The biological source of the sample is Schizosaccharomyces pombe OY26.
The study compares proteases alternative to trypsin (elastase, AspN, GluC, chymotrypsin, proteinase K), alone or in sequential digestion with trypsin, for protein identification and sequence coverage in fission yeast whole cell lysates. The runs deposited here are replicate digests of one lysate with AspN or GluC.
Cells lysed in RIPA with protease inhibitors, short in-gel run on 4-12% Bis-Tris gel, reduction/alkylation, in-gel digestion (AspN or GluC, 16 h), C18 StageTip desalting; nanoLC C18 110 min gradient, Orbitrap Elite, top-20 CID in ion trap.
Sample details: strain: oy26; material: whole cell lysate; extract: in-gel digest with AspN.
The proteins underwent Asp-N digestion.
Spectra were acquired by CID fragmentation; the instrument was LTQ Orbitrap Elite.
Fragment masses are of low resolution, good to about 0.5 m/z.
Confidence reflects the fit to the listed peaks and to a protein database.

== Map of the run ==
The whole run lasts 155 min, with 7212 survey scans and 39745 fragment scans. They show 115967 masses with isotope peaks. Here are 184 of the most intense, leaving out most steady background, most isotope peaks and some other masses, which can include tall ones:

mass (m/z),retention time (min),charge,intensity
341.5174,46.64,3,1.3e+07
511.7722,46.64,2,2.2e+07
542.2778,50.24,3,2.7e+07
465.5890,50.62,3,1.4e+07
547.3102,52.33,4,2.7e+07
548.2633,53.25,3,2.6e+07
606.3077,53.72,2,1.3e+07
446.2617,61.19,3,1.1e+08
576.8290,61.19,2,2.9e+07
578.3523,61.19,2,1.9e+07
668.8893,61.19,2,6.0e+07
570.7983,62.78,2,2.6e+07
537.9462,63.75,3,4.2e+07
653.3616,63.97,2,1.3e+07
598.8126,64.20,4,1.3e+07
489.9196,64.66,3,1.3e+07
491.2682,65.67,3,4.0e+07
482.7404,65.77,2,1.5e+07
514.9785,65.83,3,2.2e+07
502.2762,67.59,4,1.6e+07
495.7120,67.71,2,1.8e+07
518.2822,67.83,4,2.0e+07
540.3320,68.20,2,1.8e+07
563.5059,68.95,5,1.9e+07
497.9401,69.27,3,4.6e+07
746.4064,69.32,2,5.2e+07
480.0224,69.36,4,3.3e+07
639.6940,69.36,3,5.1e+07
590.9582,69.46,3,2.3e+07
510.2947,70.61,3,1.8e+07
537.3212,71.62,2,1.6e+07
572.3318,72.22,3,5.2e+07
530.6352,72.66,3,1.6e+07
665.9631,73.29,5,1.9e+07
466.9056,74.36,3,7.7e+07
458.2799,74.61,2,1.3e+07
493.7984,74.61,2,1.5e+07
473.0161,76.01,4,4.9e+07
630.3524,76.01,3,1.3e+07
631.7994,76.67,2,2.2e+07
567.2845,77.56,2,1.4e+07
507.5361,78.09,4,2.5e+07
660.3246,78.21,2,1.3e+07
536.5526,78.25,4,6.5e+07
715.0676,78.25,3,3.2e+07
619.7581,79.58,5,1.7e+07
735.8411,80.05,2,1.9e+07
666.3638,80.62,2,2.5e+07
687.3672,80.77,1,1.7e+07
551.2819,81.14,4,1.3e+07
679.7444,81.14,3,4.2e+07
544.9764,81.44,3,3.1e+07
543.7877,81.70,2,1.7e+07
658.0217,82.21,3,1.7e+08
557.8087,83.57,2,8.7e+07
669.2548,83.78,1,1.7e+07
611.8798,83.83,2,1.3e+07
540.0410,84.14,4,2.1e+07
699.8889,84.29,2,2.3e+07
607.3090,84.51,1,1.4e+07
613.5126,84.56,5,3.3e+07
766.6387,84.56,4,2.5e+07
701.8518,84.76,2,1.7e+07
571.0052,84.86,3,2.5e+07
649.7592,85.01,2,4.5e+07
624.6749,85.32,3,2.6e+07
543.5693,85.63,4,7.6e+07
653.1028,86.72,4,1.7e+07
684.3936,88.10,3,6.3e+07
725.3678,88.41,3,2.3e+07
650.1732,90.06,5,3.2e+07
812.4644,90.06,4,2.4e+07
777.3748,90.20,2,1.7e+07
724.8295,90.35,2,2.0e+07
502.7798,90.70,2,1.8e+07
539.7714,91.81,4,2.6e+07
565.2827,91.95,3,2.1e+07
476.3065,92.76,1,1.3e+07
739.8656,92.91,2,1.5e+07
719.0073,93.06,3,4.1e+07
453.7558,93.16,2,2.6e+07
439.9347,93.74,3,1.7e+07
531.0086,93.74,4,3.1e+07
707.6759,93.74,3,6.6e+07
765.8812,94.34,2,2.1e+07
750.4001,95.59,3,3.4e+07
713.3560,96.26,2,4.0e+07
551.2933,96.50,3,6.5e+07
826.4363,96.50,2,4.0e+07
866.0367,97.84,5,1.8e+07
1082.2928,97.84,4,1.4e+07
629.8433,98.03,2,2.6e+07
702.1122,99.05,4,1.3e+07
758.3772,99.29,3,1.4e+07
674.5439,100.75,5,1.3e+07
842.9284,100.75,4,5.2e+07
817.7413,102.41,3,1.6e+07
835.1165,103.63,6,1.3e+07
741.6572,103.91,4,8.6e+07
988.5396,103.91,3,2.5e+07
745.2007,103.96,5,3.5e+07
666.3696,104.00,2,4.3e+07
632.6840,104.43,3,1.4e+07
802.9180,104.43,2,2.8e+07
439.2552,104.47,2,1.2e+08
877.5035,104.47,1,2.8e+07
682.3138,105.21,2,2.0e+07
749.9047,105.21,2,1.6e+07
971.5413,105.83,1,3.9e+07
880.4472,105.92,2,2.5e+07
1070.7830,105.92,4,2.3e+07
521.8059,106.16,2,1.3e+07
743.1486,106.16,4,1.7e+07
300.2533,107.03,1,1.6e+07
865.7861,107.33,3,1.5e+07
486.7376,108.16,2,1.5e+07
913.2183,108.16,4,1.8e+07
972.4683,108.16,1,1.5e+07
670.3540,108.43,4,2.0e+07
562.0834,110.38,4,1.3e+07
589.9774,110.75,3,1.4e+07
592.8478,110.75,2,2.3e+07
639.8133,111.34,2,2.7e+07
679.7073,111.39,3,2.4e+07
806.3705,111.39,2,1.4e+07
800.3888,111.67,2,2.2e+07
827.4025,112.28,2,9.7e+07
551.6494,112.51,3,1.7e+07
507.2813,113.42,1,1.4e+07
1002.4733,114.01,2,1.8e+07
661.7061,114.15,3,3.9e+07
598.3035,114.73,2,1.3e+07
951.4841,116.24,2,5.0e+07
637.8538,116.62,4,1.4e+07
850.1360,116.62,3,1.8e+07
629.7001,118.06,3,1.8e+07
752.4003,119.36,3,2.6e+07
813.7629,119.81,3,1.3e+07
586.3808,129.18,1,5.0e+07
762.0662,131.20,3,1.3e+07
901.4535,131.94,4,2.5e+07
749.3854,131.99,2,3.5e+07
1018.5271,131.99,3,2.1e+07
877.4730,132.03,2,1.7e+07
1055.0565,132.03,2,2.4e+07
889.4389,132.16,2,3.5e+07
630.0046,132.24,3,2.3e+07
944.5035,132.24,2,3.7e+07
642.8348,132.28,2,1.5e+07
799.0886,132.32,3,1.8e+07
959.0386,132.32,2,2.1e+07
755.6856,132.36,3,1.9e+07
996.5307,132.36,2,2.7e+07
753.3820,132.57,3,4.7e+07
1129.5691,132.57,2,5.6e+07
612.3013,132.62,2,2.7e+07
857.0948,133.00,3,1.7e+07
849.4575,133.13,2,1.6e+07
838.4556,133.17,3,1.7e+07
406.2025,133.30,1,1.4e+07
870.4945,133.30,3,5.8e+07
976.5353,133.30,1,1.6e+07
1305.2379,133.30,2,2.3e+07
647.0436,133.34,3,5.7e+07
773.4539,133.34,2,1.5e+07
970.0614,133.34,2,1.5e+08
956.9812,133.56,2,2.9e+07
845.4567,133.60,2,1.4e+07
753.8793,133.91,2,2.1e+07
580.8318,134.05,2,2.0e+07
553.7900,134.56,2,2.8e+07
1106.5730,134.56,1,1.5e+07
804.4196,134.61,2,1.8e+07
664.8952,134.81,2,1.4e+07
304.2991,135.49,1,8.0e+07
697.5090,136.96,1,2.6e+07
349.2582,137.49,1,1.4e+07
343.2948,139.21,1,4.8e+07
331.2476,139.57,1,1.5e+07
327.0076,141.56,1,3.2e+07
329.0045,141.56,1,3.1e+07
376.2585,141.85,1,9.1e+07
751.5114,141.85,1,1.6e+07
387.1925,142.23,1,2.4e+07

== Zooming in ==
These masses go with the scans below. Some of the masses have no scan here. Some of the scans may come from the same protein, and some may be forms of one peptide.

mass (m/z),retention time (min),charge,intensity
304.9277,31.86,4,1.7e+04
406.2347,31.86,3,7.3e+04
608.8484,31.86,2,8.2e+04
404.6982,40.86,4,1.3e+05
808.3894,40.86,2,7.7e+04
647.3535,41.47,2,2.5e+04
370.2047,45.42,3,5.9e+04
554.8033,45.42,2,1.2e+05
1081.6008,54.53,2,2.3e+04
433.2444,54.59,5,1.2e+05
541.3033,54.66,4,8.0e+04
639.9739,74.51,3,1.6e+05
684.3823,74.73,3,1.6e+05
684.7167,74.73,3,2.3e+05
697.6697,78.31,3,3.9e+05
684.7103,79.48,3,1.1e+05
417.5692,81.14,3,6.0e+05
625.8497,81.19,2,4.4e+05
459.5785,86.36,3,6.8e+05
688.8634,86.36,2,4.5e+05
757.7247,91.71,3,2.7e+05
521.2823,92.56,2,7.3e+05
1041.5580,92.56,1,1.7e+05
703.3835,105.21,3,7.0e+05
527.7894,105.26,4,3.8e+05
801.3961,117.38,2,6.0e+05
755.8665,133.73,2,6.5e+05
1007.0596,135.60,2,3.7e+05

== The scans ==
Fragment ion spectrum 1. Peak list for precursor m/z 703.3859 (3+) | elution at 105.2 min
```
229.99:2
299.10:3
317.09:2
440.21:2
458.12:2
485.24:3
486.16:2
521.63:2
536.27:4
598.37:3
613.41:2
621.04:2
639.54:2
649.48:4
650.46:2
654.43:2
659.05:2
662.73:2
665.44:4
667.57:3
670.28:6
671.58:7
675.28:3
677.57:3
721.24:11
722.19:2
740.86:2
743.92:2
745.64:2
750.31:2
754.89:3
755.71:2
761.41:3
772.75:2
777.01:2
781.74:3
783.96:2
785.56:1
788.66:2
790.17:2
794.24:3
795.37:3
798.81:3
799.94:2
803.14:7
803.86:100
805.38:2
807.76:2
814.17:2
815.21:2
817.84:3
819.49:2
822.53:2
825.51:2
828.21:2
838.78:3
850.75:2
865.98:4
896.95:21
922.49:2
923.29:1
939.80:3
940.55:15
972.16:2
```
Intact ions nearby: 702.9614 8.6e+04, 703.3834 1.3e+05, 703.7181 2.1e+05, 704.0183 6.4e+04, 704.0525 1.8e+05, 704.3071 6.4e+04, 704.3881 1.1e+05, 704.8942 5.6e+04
Labelled peaks: 649.48: y6+, 819.49: y8+ +GI, 613.41: y11++ +KFM, 754.89: y14++ +VAL, 803.86: y15++ +P, 896.95: y16++ +W, 229.99: b2+ +DN, 299.10: b3-H2O+, 485.24: b4-H2O+, 721.24: b13-H2O++, 650.46: y6+ M+1
Likeliest peptide: DNSWPVALKFMGIGAKKVF - 99%
From: Homoaconitase, mitochondrial (lys2, Q9UT74)

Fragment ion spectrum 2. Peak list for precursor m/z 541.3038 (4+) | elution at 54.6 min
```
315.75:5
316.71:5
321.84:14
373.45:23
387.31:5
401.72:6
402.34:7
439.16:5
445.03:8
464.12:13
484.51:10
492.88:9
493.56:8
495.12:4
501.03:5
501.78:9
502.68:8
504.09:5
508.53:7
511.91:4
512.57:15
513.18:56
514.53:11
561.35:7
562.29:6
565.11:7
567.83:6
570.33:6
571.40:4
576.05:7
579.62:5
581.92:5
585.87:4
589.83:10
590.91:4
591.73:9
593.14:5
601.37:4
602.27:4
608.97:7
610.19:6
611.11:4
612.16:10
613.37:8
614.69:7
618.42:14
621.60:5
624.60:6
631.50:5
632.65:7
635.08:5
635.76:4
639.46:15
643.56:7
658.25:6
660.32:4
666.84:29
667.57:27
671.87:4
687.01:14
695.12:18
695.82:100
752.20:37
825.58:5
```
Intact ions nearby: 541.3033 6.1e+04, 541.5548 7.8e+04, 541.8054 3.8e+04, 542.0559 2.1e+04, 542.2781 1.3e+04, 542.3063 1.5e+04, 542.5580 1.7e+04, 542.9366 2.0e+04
Labelled peaks: 492.88: y8++, 618.42: y10++ +NH, 666.84: y11++ +P, 695.82: y12++ +G, 752.20: y13++ +L, 501.78: y13+++, 513.18: b4+, 660.32: b5+ +F, 589.83: b10++, 512.57: b9-H2O++, 464.12: y12+++ or b8++
Likeliest peptide: DRLKFLGPNHPRVNRETL - 99%
From: Homoaconitase, mitochondrial (lys2, Q9UT74)

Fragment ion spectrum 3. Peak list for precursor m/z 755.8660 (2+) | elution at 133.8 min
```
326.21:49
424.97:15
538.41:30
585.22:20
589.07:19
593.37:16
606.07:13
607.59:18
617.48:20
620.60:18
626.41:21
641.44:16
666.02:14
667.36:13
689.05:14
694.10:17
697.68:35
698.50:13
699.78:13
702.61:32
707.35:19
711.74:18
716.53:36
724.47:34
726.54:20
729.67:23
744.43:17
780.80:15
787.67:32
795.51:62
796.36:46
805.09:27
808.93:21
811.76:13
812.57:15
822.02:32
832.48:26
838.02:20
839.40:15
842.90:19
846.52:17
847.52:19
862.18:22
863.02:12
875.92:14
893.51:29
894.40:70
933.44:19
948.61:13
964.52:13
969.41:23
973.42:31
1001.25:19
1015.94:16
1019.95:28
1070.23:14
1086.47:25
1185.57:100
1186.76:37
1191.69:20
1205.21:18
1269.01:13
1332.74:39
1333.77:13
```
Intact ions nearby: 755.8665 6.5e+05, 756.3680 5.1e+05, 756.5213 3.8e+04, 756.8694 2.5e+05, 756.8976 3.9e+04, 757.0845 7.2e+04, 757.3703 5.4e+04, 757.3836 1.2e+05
Labelled peaks: 326.21: y2+ +FC(cam), 538.41: y4+ +IV, 667.36: y5+ +E, 724.47: y6+ +G, 795.51: y7+ +A, 894.40: y8+ +V, 1191.69: y11+ +PSI, 617.48: b6+, 716.53: b7+ +V, 787.67: b8+ +A, 973.42: b10+ +GE, 1086.47: b11+ +I, 1185.57: b12+ +V, 1332.74: b13+ +F, 1186.76: b12+ M+1, 1333.77: b13+ M+1
Likeliest peptide: DGFPSIVAGEIVFC(cam) - 99%
From: Homoaconitase, mitochondrial (lys2, Q9UT74)

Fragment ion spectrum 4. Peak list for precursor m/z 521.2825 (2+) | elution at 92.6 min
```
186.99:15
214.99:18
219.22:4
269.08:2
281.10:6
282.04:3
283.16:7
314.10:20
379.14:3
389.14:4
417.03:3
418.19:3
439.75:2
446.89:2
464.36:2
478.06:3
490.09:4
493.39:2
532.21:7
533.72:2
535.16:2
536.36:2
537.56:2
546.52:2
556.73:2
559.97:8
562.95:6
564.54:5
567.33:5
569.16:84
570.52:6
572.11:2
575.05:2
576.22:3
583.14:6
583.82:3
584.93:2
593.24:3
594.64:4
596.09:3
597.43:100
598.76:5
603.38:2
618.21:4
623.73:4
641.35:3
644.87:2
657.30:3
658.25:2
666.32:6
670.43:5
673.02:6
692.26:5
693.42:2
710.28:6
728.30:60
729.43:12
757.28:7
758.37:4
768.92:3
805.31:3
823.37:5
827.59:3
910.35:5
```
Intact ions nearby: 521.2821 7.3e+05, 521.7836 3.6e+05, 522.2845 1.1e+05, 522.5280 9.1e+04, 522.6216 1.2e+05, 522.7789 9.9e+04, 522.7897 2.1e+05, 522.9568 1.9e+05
Labelled peaks: 418.19: y4+, 532.21: y5+ +N, 728.30: y7+ +PV, 214.99: b2+ +DV, 314.10: b3+ +V, 823.37: b8+, 910.35: b9+ +S, 710.28: y7-H2O+, 805.31: b8-H2O+, 186.99: a2+, 729.43: y7+ M+1
Likeliest peptide: DVVPVNQASL - 99%
From: Uncharacterized carboxypeptidase C24C9.08 (SPAC24C9.08, O13968)

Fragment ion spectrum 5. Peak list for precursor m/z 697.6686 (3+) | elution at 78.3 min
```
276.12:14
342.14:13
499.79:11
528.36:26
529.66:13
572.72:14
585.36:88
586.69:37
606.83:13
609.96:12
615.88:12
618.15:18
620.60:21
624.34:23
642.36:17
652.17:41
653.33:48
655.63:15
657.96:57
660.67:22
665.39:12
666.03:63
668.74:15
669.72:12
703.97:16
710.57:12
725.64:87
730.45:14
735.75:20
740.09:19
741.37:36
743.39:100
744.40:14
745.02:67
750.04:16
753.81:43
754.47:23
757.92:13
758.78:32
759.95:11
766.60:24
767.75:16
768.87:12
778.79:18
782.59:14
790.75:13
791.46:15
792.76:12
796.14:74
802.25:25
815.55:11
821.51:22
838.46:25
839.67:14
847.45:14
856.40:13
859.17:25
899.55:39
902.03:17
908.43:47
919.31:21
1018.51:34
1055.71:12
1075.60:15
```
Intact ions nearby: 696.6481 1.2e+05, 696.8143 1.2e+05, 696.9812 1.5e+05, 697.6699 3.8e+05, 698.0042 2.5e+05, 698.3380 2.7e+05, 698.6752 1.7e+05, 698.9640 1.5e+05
Labelled peaks: 276.12: y2+ +RT, 585.36: y5+ +PIV, 743.39: y7+ +GT, 856.40: y8+ +L, 586.69: y11++ +VGC(cam), 725.64: y14++ +YGG, 642.36: b6+, 919.31: b9+ +YGG, 1018.51: b10+ +V, 1075.60: b11+ +G, 618.15: b12++ +C(cam), 753.81: b15++ +LGT, 802.25: b16++ +P, 859.17: b17++ +I, 908.43: b18++ +V, 838.46: y8-H2O+, 745.02: b15-H2O++, 899.55: b18-H2O++, 744.40: y7+ M+1
Likeliest peptide: DSHSNTYGGVGC(cam)LGTPIVRT - 99%
From: Homoaconitase, mitochondrial (lys2, Q9UT74)

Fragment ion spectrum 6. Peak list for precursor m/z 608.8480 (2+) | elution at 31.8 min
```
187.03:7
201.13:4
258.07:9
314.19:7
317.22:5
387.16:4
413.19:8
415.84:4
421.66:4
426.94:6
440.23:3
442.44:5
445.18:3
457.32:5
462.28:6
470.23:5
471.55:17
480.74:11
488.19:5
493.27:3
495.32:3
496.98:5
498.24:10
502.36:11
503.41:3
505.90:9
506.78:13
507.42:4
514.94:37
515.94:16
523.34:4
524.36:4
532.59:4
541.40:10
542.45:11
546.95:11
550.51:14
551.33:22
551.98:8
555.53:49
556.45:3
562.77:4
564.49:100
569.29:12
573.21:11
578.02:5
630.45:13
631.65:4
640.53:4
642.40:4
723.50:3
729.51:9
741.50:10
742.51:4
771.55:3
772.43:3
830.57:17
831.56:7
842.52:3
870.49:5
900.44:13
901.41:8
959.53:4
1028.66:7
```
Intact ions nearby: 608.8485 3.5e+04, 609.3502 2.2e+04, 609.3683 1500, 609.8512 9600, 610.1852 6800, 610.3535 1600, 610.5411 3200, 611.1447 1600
Labelled peaks: 317.22: y3+ +KVA, 445.18: y4+ +K, 502.36: y5+ +G, 630.45: y6+ +K, 729.51: y7+ +V, 830.57: y8+ +T, 415.84: y8++, 959.53: y9+ +E, 551.33: y11++ +AA, 187.03: b2+ +DA, 258.07: b3+ +A, 387.16: b4+ +E, 488.19: b5+ +T, 772.43: b8+ +VKG, 900.44: b9+ +K, 1028.66: b10+ +K, 514.94: b10++, 564.49: b11++ +V, 471.55: y9-H2O++, 542.45: y11-H2O++, 470.23: b5-H2O+, 569.29: b6-H2O+, 555.53: b11-H2O++, 503.41: y5+ M+1, 831.56: y8+ M+1, 901.41: b9+ M+1
Likeliest peptide: DAAETVKGKKVA - 99%
From: Homoaconitase, mitochondrial (lys2, Q9UT74)

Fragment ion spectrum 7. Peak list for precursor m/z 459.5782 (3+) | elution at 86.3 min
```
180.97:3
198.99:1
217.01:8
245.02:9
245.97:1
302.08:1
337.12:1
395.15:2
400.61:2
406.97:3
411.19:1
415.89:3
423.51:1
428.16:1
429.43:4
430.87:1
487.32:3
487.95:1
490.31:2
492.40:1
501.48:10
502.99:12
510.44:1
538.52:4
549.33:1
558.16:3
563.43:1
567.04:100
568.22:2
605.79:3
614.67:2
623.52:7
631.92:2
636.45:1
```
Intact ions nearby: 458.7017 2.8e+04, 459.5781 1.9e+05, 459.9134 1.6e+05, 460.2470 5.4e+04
Labelled peaks: 429.43: y7++, 502.99: y8++ +F, 538.52: y9++ +A, 501.48: b9-H2O++, 217.01: a2+, 245.02: b2+ or y2+, 567.04: y10++ or b10++
Likeliest peptide: DEGAFYAKHLIL - 99%
From: Homoaconitase, mitochondrial (lys2, Q9UT74)

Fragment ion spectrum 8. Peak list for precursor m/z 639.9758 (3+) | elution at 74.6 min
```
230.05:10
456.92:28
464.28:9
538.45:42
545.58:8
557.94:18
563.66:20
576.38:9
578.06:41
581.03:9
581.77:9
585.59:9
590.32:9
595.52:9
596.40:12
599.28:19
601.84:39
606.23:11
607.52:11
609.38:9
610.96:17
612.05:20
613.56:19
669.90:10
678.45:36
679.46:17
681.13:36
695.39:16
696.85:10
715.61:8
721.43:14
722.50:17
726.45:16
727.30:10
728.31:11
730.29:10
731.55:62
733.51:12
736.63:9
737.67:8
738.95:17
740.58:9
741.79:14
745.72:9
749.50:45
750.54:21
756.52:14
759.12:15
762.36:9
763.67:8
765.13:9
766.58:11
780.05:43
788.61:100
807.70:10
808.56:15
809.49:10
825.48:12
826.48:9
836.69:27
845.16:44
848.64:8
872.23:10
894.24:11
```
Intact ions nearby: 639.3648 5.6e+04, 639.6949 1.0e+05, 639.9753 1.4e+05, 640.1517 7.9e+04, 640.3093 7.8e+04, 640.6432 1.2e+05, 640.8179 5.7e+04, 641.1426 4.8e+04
Labelled peaks: 538.45: y8++, 681.13: y11++ +DGI, 788.61: y13++ +NT, 845.16: y14++ +L, 456.92: b4+, 557.94: b5+ +T, 872.23: b15++, 894.24: y7-H2O+, 601.84: y4+ or y15+++
Likeliest peptide: DNLNTDGIYPGRYTYR - 99%
From: Homoaconitase, mitochondrial (lys2, Q9UT74)

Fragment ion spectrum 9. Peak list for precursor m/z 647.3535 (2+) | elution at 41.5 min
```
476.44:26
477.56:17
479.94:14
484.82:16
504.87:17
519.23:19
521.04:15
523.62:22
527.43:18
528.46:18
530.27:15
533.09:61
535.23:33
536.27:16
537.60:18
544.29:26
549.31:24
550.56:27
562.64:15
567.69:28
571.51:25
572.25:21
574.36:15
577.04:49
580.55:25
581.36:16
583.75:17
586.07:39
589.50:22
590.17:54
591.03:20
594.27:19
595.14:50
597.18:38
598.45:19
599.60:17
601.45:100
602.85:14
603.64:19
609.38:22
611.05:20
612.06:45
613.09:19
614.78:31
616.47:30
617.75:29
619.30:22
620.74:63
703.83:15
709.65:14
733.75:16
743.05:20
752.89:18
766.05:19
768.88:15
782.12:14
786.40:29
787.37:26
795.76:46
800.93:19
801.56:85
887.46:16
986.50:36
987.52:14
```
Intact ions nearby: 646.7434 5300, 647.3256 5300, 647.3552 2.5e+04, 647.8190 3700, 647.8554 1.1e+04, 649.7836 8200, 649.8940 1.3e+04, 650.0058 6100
Labelled peaks: 590.17: y11++, 786.40: b7+, 887.46: b8+ +T, 986.50: b9+ +V, 987.52: b9+ M+1
Likeliest peptide: DVRKSTVTVTTS - 95%
From: Homoaconitase, mitochondrial (lys2, Q9UT74)

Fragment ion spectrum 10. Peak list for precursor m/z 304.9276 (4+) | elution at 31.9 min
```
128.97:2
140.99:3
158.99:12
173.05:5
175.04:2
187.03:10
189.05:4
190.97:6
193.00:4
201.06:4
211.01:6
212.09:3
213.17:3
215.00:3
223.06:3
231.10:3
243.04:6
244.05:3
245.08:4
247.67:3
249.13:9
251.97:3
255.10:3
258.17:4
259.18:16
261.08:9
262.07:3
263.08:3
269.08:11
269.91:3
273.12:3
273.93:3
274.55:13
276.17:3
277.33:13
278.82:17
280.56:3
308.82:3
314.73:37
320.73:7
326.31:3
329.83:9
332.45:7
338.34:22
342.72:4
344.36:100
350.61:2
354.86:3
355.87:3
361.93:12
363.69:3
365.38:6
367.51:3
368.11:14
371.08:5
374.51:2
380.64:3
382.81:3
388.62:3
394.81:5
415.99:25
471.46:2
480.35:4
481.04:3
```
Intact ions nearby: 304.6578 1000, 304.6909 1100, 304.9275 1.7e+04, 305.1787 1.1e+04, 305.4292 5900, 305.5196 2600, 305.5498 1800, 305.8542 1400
The same neutral mass as scan 6, at another charge and at about the same time. Recurring here: scan 6's b2+, b3+ and y8++.
Labelled peaks: 189.05: y2+ +VA, 415.99: y8++, 344.36: y10+++ +AE, 368.11: y11+++ +A, 187.03: b2+ +DA, 258.17: b3+ +A, 314.73: y9-H2O+++, 158.99: a2+ or y3++
Likeliest peptide: DAAETVKGKKVA - 99%
From: Homoaconitase, mitochondrial (lys2, Q9UT74)

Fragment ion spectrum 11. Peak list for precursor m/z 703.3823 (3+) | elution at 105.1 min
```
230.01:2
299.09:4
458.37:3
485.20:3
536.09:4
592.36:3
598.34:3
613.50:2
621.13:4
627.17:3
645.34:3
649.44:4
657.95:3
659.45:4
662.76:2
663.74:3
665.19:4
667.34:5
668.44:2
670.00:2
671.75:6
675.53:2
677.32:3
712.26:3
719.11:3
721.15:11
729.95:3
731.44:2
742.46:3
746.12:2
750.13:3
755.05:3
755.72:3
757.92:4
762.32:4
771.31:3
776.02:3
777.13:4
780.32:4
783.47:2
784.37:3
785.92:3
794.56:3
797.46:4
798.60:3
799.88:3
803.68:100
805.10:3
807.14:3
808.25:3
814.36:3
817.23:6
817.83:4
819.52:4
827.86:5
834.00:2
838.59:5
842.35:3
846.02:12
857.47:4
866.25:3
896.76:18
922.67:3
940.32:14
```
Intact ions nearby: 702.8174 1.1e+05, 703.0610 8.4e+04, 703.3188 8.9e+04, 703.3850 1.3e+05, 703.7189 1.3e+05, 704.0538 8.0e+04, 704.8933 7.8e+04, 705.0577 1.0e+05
The same precursor as scan 1 and at about the same time. Recurring here: that scan's b2+, y6+, y8+, y15++ and y16++.
Labelled peaks: 592.36: y5+, 649.44: y6+ +G, 819.52: y8+ +GI, 803.68: y15++, 896.76: y16++ +W, 940.32: y17++ +S, 230.01: b2+ +DN, 721.15: b13-H2O++
Likeliest peptide: DNSWPVALKFMGIGAKKVF - 99%
From: Homoaconitase, mitochondrial (lys2, Q9UT74)

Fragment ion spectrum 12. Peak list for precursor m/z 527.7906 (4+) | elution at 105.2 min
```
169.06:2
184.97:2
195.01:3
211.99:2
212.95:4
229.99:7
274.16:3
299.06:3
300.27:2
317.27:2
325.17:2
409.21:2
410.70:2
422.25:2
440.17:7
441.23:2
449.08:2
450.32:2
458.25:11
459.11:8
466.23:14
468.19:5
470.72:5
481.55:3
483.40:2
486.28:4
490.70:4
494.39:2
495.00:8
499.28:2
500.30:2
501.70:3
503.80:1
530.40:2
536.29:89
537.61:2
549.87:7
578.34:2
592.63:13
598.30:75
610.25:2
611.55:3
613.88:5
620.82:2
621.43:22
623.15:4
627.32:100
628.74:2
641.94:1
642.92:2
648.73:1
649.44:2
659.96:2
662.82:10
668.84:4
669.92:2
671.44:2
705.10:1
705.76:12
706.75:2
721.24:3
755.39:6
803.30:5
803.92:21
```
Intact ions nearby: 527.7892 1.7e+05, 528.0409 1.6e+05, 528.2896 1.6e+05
Same neutral mass as scan 1, at another charge and at about the same time. Recurring here: that scan's b2+, y6+ and y15++.
Labelled peaks: 649.44: y6+, 705.76: y13++, 803.92: y15++ +PV, 536.29: y15+++, 598.30: y16+++ +W, 627.32: y17+++ +S, 229.99: b2+ +DN, 299.06: b3-H2O+, 592.63: y5+ or y16-NH3+++
Likeliest peptide: DNSWPVALKFMGIGAKKVF - 99%
From: Homoaconitase, mitochondrial (lys2, Q9UT74)

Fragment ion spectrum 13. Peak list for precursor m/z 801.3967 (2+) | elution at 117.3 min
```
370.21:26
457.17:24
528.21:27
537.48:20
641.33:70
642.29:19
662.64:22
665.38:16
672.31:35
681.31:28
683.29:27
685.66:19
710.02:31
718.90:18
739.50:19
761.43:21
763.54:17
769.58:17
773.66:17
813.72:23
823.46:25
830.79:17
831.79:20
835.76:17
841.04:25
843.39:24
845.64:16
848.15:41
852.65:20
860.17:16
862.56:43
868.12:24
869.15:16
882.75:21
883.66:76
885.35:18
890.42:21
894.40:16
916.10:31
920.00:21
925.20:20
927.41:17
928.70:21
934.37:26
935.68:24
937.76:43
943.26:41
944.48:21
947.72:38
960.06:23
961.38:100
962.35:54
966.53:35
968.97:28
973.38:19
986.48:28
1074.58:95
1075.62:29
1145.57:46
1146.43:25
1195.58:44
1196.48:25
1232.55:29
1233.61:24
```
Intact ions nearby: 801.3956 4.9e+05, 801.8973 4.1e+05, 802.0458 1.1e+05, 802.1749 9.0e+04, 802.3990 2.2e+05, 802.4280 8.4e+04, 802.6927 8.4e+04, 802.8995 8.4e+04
Labelled peaks: 370.21: y3+ +FGF, 457.17: y4+ +S, 528.21: y5+ +A, 641.33: y6+ +I, 1195.58: y11+, 761.43: b6+, 961.38: b8+ +TV, 1074.58: b9+ +I, 1145.57: b10+ +A, 1232.55: b11+ +S, 823.46: y8-H2O+, 642.29: y6+ M+1, 962.35: b8+ M+1, 1075.62: b9+ M+1, 1146.43: b10+ M+1, 1196.48: y11+ M+1, 1233.61: b11+ M+1
Likeliest peptide: DYKPEQTVIASFGF - 99%
From: Uncharacterized carboxypeptidase C24C9.08 (SPAC24C9.08, O13968)

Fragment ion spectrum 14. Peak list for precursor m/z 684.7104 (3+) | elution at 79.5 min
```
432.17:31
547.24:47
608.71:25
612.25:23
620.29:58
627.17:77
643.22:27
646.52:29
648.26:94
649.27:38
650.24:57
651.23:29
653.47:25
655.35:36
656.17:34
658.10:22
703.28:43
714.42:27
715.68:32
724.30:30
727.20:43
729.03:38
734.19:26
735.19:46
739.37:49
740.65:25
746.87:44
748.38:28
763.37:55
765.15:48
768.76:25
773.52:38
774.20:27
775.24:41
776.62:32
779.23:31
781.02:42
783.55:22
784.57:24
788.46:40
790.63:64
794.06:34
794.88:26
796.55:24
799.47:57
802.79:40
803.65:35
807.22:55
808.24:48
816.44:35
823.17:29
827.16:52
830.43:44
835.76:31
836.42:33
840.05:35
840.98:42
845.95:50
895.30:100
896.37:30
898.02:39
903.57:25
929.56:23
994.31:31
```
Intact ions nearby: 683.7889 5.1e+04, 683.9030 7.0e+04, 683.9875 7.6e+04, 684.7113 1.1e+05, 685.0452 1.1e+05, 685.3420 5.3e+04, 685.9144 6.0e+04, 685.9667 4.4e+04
Labelled peaks: 432.17: y4+, 547.24: y5+ +N(deam), 648.26: y6+ +T, 895.30: y8+ +SC(cam), 994.31: y9+ +V, 735.19: y13++, 799.47: y14++ +K, 608.71: y16+++ +LI, 646.52: y17+++ +I, 612.25: b16+++, 903.57: y16-H2O++, 649.27: y6+ M+1, 896.37: y8+ M+1
Likeliest peptide: DILIKKAYLVSC(cam)TN(deam)GRLS - 85%; else something unlisted - 15%
From: Homoaconitase, mitochondrial (lys2, Q9UT74)

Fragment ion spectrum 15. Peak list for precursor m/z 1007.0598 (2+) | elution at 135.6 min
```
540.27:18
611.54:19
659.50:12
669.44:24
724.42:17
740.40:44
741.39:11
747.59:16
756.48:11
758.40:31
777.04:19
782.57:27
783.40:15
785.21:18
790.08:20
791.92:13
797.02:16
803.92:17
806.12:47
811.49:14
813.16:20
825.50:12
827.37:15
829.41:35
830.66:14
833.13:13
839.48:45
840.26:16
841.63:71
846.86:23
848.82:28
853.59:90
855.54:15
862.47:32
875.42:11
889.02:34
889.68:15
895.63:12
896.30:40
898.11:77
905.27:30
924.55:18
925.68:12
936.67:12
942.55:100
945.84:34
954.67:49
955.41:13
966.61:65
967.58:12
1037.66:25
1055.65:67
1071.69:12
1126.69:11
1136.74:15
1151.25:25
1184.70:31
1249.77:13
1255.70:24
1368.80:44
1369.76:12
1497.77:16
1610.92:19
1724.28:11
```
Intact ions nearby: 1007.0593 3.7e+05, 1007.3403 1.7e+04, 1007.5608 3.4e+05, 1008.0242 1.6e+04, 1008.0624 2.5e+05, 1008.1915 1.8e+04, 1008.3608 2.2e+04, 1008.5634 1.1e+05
Labelled peaks: 1071.69: y10+, 1184.70: y11+ +I, 829.41: b8+, 942.55: b9+ +I, 1055.65: b10+ +L, 1368.80: b13+ +EAL, 1497.77: b14+ +E, 1610.92: b15+ +I, 806.12: b15++, 862.47: b16++ +L, 898.11: b17++ +A, 954.67: b18++ +I, 740.40: b7-H2O+, 924.55: b9-H2O+, 1037.66: b10-H2O+, 758.40: b7+ or y7+, 811.49: y8-H2O+ or b8-H2O+, 1255.70: b12+ or y12+, 925.68: b9-H2O+ M+1, 1369.76: b13+ M+1
Likeliest peptide: DDKNSVVAILEALEILAIS - 99%
From: Uncharacterized carboxypeptidase C24C9.08 (SPAC24C9.08, O13968)

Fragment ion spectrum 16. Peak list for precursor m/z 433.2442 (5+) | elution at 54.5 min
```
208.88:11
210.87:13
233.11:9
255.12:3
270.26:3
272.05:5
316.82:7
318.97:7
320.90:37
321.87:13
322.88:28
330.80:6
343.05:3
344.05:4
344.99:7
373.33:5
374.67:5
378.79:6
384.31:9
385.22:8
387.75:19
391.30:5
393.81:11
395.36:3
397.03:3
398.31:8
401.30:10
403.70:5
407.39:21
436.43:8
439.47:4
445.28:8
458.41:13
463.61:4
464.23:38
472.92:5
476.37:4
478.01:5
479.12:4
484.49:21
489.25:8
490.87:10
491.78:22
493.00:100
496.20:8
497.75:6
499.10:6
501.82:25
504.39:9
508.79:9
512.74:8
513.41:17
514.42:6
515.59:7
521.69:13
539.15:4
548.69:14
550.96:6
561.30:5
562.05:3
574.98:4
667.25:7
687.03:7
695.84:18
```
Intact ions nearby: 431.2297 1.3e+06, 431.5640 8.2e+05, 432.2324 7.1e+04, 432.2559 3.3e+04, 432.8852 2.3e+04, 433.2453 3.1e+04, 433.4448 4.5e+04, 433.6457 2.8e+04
The same neutral mass as scan 2, in a different charge state and at about the same time. Shared peaks include scan 2's b4+, y8++, y12++ and y13+++.
Labelled peaks: 233.11: y2+ +TL, 493.00: y8++, 695.84: y12++, 501.82: y13+++ +L, 272.05: b2+ +DR, 513.41: b4+ +LK, 521.69: b9++, 393.81: b10+++ +H, 464.23: b8++ or y12+++, 514.42: b4+ M+1
Likeliest peptide: DRLKFLGPNHPRVNRETL - 99%
From: Homoaconitase, mitochondrial (lys2, Q9UT74)

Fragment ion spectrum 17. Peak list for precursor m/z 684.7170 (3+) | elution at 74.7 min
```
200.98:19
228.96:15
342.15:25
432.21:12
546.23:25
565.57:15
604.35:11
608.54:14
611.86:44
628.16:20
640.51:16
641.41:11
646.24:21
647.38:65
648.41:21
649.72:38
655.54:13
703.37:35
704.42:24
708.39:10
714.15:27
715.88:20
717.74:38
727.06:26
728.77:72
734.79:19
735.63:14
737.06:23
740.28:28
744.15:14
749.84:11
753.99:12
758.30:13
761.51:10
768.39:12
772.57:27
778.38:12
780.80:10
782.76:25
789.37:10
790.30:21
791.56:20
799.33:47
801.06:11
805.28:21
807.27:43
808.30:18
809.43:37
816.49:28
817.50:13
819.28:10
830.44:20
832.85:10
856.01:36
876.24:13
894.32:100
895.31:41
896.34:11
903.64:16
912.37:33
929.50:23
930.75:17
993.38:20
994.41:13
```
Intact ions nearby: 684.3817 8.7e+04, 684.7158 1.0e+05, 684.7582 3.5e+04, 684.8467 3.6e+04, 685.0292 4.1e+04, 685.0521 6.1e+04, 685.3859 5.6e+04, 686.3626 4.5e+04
Labelled peaks: 432.21: y4+, 546.23: y5+ +N, 647.38: y6+ +T, 807.27: y7+ +C(cam), 894.32: y8+ +S, 993.38: y9+ +V, 734.79: y13++, 799.33: y14++ +K, 912.37: y16++ +LI, 342.15: b3+ +DIL, 703.37: b12++, 611.86: b16+++, 789.37: y7-H2O+, 200.98: a2+ or y2-H2O+, 648.41: y6+ M+1, 808.30: y7+ M+1, 895.31: y8+ M+1, 994.41: y9+ M+1
Likeliest peptide: DILIKKAYLVSC(cam)TNGRLS at M+1 - 99%
From: Homoaconitase, mitochondrial (lys2, Q9UT74)

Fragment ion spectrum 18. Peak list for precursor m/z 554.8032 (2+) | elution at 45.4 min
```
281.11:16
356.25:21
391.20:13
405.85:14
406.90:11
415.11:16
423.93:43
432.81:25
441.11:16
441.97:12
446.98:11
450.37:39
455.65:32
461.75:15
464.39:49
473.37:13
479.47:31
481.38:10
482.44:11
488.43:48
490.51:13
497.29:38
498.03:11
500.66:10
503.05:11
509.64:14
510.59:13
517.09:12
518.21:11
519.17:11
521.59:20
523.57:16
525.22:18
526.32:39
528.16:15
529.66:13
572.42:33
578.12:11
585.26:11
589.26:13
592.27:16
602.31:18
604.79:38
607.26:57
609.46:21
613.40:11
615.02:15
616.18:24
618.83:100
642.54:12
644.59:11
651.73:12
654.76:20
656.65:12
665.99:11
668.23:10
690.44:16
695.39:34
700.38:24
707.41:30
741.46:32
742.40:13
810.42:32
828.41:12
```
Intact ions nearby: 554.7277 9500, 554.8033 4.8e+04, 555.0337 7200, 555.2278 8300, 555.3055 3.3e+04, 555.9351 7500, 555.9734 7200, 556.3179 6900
Labelled peaks: 281.11: y2+ +VY, 707.41: y6+, 497.29: y9++ +ASK, 572.42: b6+, 700.38: b7+ +K, 828.41: b8+ +Q, 464.39: b9++ +V, 391.20: y3-H2O+, 441.11: b5-H2O+, 810.42: b8-H2O+
Likeliest peptide: DASKGLKQVY - 99%
From: Uncharacterized carboxypeptidase C24C9.08 (SPAC24C9.08, O13968)

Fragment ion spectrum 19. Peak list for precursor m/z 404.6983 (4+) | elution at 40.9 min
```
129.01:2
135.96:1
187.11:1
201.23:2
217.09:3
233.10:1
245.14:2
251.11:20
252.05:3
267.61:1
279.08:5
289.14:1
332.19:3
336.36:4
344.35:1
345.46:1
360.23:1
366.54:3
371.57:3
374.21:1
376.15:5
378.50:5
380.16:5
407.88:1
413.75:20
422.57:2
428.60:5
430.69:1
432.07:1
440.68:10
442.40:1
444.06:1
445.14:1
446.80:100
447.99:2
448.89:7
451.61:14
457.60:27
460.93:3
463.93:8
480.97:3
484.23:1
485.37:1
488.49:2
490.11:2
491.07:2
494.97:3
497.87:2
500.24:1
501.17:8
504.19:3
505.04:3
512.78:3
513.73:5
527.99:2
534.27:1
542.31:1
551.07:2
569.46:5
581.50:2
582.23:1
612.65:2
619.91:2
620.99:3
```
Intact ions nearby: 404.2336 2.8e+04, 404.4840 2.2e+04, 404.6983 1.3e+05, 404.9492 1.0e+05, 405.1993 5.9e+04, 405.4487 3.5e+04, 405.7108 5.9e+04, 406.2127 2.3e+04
Labelled peaks: 448.89: y7++, 512.78: y8++ +K, 569.46: y9++ +I, 619.91: y10++ +T, 413.75: y10+++, 446.80: y11+++ +V, 501.17: y12+++ +Y, 279.08: b2+ +DY, 251.11: a2+, 440.68: y11-H2O+++ or y7-NH3++
Likeliest peptide: DYVTIKPKHC(cam)MSH - 99%
From: Homoaconitase, mitochondrial (lys2, Q9UT74)

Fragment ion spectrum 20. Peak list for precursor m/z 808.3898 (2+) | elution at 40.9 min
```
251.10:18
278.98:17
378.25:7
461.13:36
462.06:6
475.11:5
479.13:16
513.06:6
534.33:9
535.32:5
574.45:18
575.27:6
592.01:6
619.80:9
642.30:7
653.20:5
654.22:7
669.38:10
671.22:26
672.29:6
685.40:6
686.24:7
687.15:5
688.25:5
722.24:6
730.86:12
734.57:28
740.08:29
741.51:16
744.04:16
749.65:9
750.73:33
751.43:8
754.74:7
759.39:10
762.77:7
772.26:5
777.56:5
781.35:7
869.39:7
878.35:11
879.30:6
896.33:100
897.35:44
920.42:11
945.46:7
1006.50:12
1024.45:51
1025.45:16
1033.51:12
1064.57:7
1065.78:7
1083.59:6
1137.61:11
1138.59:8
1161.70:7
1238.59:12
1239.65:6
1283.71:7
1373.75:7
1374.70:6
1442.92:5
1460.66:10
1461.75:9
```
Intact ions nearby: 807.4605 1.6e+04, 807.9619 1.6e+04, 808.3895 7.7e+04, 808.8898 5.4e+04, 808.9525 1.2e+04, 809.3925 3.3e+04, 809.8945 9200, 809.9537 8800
Labelled peaks: 534.33: y4+, 671.22: y5+ +H, 896.33: y7+ +PK, 1024.45: y8+ +K, 1137.61: y9+ +I, 1238.59: y10+ +T, 619.80: y10++, 669.38: y11++ +V, 750.73: y12++ +Y, 278.98: b2+ +DY, 378.25: b3+ +V, 479.13: b4+ +T, 945.46: b8+, 1373.75: b11+ +HC(cam)M, 1460.66: b12+ +S, 730.86: b12++, 653.20: y5-H2O+, 654.22: y5-NH3+, 781.35: y6-H2O+, 878.35: y7-H2O+, 1006.50: y8-H2O+, 461.13: b4-H2O+, 1064.57: b9-H2O+, 251.10: a2+, 462.06: b4-H2O+ M+1, 672.29: y5+ M+1, 897.35: y7+ M+1, 1025.45: y8+ M+1, 1138.59: y9+ M+1, 1239.65: y10+ M+1, 1374.70: b11+ M+1, 1461.75: b12+ M+1
Likeliest peptide: DYVTIKPKHC(cam)MSH - 99%
From: Homoaconitase, mitochondrial (lys2, Q9UT74)

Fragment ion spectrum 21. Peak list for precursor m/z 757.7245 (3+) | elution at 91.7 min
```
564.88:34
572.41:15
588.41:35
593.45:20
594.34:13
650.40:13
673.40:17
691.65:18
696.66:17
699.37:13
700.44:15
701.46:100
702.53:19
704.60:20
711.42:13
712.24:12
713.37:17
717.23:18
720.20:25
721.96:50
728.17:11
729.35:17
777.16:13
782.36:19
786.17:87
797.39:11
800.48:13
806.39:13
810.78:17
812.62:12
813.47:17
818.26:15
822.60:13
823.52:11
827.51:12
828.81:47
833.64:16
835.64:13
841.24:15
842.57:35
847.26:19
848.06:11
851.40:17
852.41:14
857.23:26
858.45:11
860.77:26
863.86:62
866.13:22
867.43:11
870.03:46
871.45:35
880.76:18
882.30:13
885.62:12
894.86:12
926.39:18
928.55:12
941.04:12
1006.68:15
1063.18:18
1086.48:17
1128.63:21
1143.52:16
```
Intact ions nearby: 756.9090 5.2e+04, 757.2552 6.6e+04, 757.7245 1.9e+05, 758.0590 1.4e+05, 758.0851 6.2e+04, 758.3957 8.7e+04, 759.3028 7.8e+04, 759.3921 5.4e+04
Labelled peaks: 588.41: y6+, 871.45: y9+ +IGL, 1128.63: y11+ +PC(cam), 564.88: y11++, 593.45: y12++ +G, 926.39: b10+, 1086.48: b11+ +C(cam), 1143.52: b12+ +G, 572.41: b12++, 1063.18: b22++, 851.40: b9-H2O+, 673.40: y13++ or a7+, 701.46: y7+ or b7+, 786.17: y16++ or b16++, 842.57: y17++ or b17++, 1006.68: b21++ or y20++
Likeliest peptide: DSGARTLPAGC(cam)GPC(cam)IGLGTGLLK - 90%
From: Homoaconitase, mitochondrial (lys2, Q9UT74)

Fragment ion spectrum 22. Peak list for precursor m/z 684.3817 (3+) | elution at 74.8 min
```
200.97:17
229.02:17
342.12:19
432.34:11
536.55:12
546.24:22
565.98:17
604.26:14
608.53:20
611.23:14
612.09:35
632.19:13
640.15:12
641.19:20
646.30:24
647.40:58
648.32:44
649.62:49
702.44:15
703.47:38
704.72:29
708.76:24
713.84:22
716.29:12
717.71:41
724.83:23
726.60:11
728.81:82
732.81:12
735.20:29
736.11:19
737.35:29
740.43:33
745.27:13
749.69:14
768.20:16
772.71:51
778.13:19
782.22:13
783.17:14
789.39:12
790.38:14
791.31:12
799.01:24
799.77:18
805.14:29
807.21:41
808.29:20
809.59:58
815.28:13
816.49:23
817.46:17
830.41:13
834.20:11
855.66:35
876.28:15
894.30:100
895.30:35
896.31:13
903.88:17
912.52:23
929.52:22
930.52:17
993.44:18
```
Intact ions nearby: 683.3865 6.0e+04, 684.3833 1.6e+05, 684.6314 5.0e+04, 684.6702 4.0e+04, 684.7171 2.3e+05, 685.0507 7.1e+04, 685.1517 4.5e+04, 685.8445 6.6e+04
Against scan 14, the neutral mass is about 0.99 Da lighter. Recurring here: that scan's y4+, y13++, y14++ and y16+++.
Labelled peaks: 432.34: y4+, 546.24: y5+ +N, 647.40: y6+ +T, 807.21: y7+ +C(cam), 894.30: y8+ +S, 993.44: y9+ +V, 735.20: y13++, 799.01: y14++ +K, 855.66: y15++ +I, 608.53: y16+++ +L, 229.02: b2+ +DI, 342.12: b3+ +L, 649.62: b17+++, 876.28: y8-H2O+, 200.97: a2+ or y2-H2O+, 808.29: y7+ M+1, 895.30: y8+ M+1
Likeliest peptide: DILIKKAYLVSC(cam)TNGRLS - 99%
From: Homoaconitase, mitochondrial (lys2, Q9UT74)

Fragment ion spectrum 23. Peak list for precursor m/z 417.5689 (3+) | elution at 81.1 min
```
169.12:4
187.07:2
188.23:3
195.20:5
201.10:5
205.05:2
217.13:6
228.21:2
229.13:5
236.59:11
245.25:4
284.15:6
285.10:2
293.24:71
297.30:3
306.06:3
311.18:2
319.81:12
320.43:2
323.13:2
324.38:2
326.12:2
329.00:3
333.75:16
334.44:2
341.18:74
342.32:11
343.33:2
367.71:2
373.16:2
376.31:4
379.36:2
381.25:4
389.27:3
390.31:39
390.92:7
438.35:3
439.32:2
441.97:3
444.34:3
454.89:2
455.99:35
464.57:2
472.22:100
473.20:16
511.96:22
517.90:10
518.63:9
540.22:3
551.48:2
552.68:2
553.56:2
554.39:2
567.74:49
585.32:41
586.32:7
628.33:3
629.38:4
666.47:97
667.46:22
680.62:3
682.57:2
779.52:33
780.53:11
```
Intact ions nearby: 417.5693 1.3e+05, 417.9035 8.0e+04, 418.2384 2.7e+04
Labelled peaks: 341.18: y3+ +GHQ, 472.22: y4+ +M, 236.59: y4++, 585.32: y5+ +L, 293.24: y5++, 511.96: y9++, 229.13: b2+ +DL, 666.47: b6+, 333.75: b6++, 779.52: b7+ +L, 390.31: b7++, 455.99: b8++ +M, 201.10: a2+, 473.20: y4+ M+1, 586.32: y5+ M+1, 667.46: b6+ M+1, 780.53: b7+ M+1
Likeliest peptide: DLKPLVLMGHQ - 99%
From: Uncharacterized carboxypeptidase C24C9.08 (SPAC24C9.08, O13968)

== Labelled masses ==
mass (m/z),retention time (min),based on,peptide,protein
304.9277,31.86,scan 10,DAAETVKGKKVA,lys2
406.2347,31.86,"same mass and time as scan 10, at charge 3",DAAETVKGKKVA,lys2
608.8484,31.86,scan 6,DAAETVKGKKVA,lys2
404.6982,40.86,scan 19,DYVTIKPKHC(cam)MSH,lys2
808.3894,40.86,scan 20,DYVTIKPKHC(cam)MSH,lys2
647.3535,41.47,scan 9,DVRKSTVTVTTS,lys2
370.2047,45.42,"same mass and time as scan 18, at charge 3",DASKGLKQVY,SPAC24C9.08
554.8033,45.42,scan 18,DASKGLKQVY,SPAC24C9.08
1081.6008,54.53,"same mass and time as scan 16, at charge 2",DRLKFLGPNHPRVNRETL,lys2
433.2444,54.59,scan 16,DRLKFLGPNHPRVNRETL,lys2
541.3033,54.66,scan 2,DRLKFLGPNHPRVNRETL,lys2
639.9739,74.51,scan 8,DNLNTDGIYPGRYTYR,lys2
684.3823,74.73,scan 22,DILIKKAYLVSC(cam)TNGRLS,lys2
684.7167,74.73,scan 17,DILIKKAYLVSC(cam)TNGRLS at M+1,lys2
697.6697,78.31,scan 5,DSHSNTYGGVGC(cam)LGTPIVRT,lys2
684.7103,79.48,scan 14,DILIKKAYLVSC(cam)TN(deam)GRLS,lys2
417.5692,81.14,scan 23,DLKPLVLMGHQ,SPAC24C9.08
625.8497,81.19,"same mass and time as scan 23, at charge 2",DLKPLVLMGHQ,SPAC24C9.08
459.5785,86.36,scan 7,DEGAFYAKHLIL,lys2
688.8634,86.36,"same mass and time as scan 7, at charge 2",DEGAFYAKHLIL,lys2
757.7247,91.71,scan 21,DSGARTLPAGC(cam)GPC(cam)IGLGTGLLK,lys2
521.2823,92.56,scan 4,DVVPVNQASL,SPAC24C9.08
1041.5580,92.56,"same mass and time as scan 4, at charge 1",DVVPVNQASL,SPAC24C9.08
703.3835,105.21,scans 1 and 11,DNSWPVALKFMGIGAKKVF,lys2
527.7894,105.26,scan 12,DNSWPVALKFMGIGAKKVF,lys2
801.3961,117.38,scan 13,DYKPEQTVIASFGF,SPAC24C9.08
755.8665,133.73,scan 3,DGFPSIVAGEIVFC(cam),lys2
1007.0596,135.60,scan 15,DDKNSVVAILEALEILAIS,SPAC24C9.08

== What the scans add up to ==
- Scans 1, 2, 3, 5, 6, 7, 8, 9, 10, 11, 12, 14, 16, 17, 19, 20, 21 and 22: 11 peptides of Homoaconitase, mitochondrial (lys2, Q9UT74). These scans cover residues 85-116, 182-201, 299-316, 327-338, 366-383, 387-398, 427-449, 533-546, 549-564 and 673-684 of its 721 residues.
- Scans 4, 13, 15, 18 and 23: 5 peptides of Uncharacterized carboxypeptidase C24C9.08 (SPAC24C9.08, O13968). These scans cover residues 188-208, 232-264 and 440-449 of its 596 residues.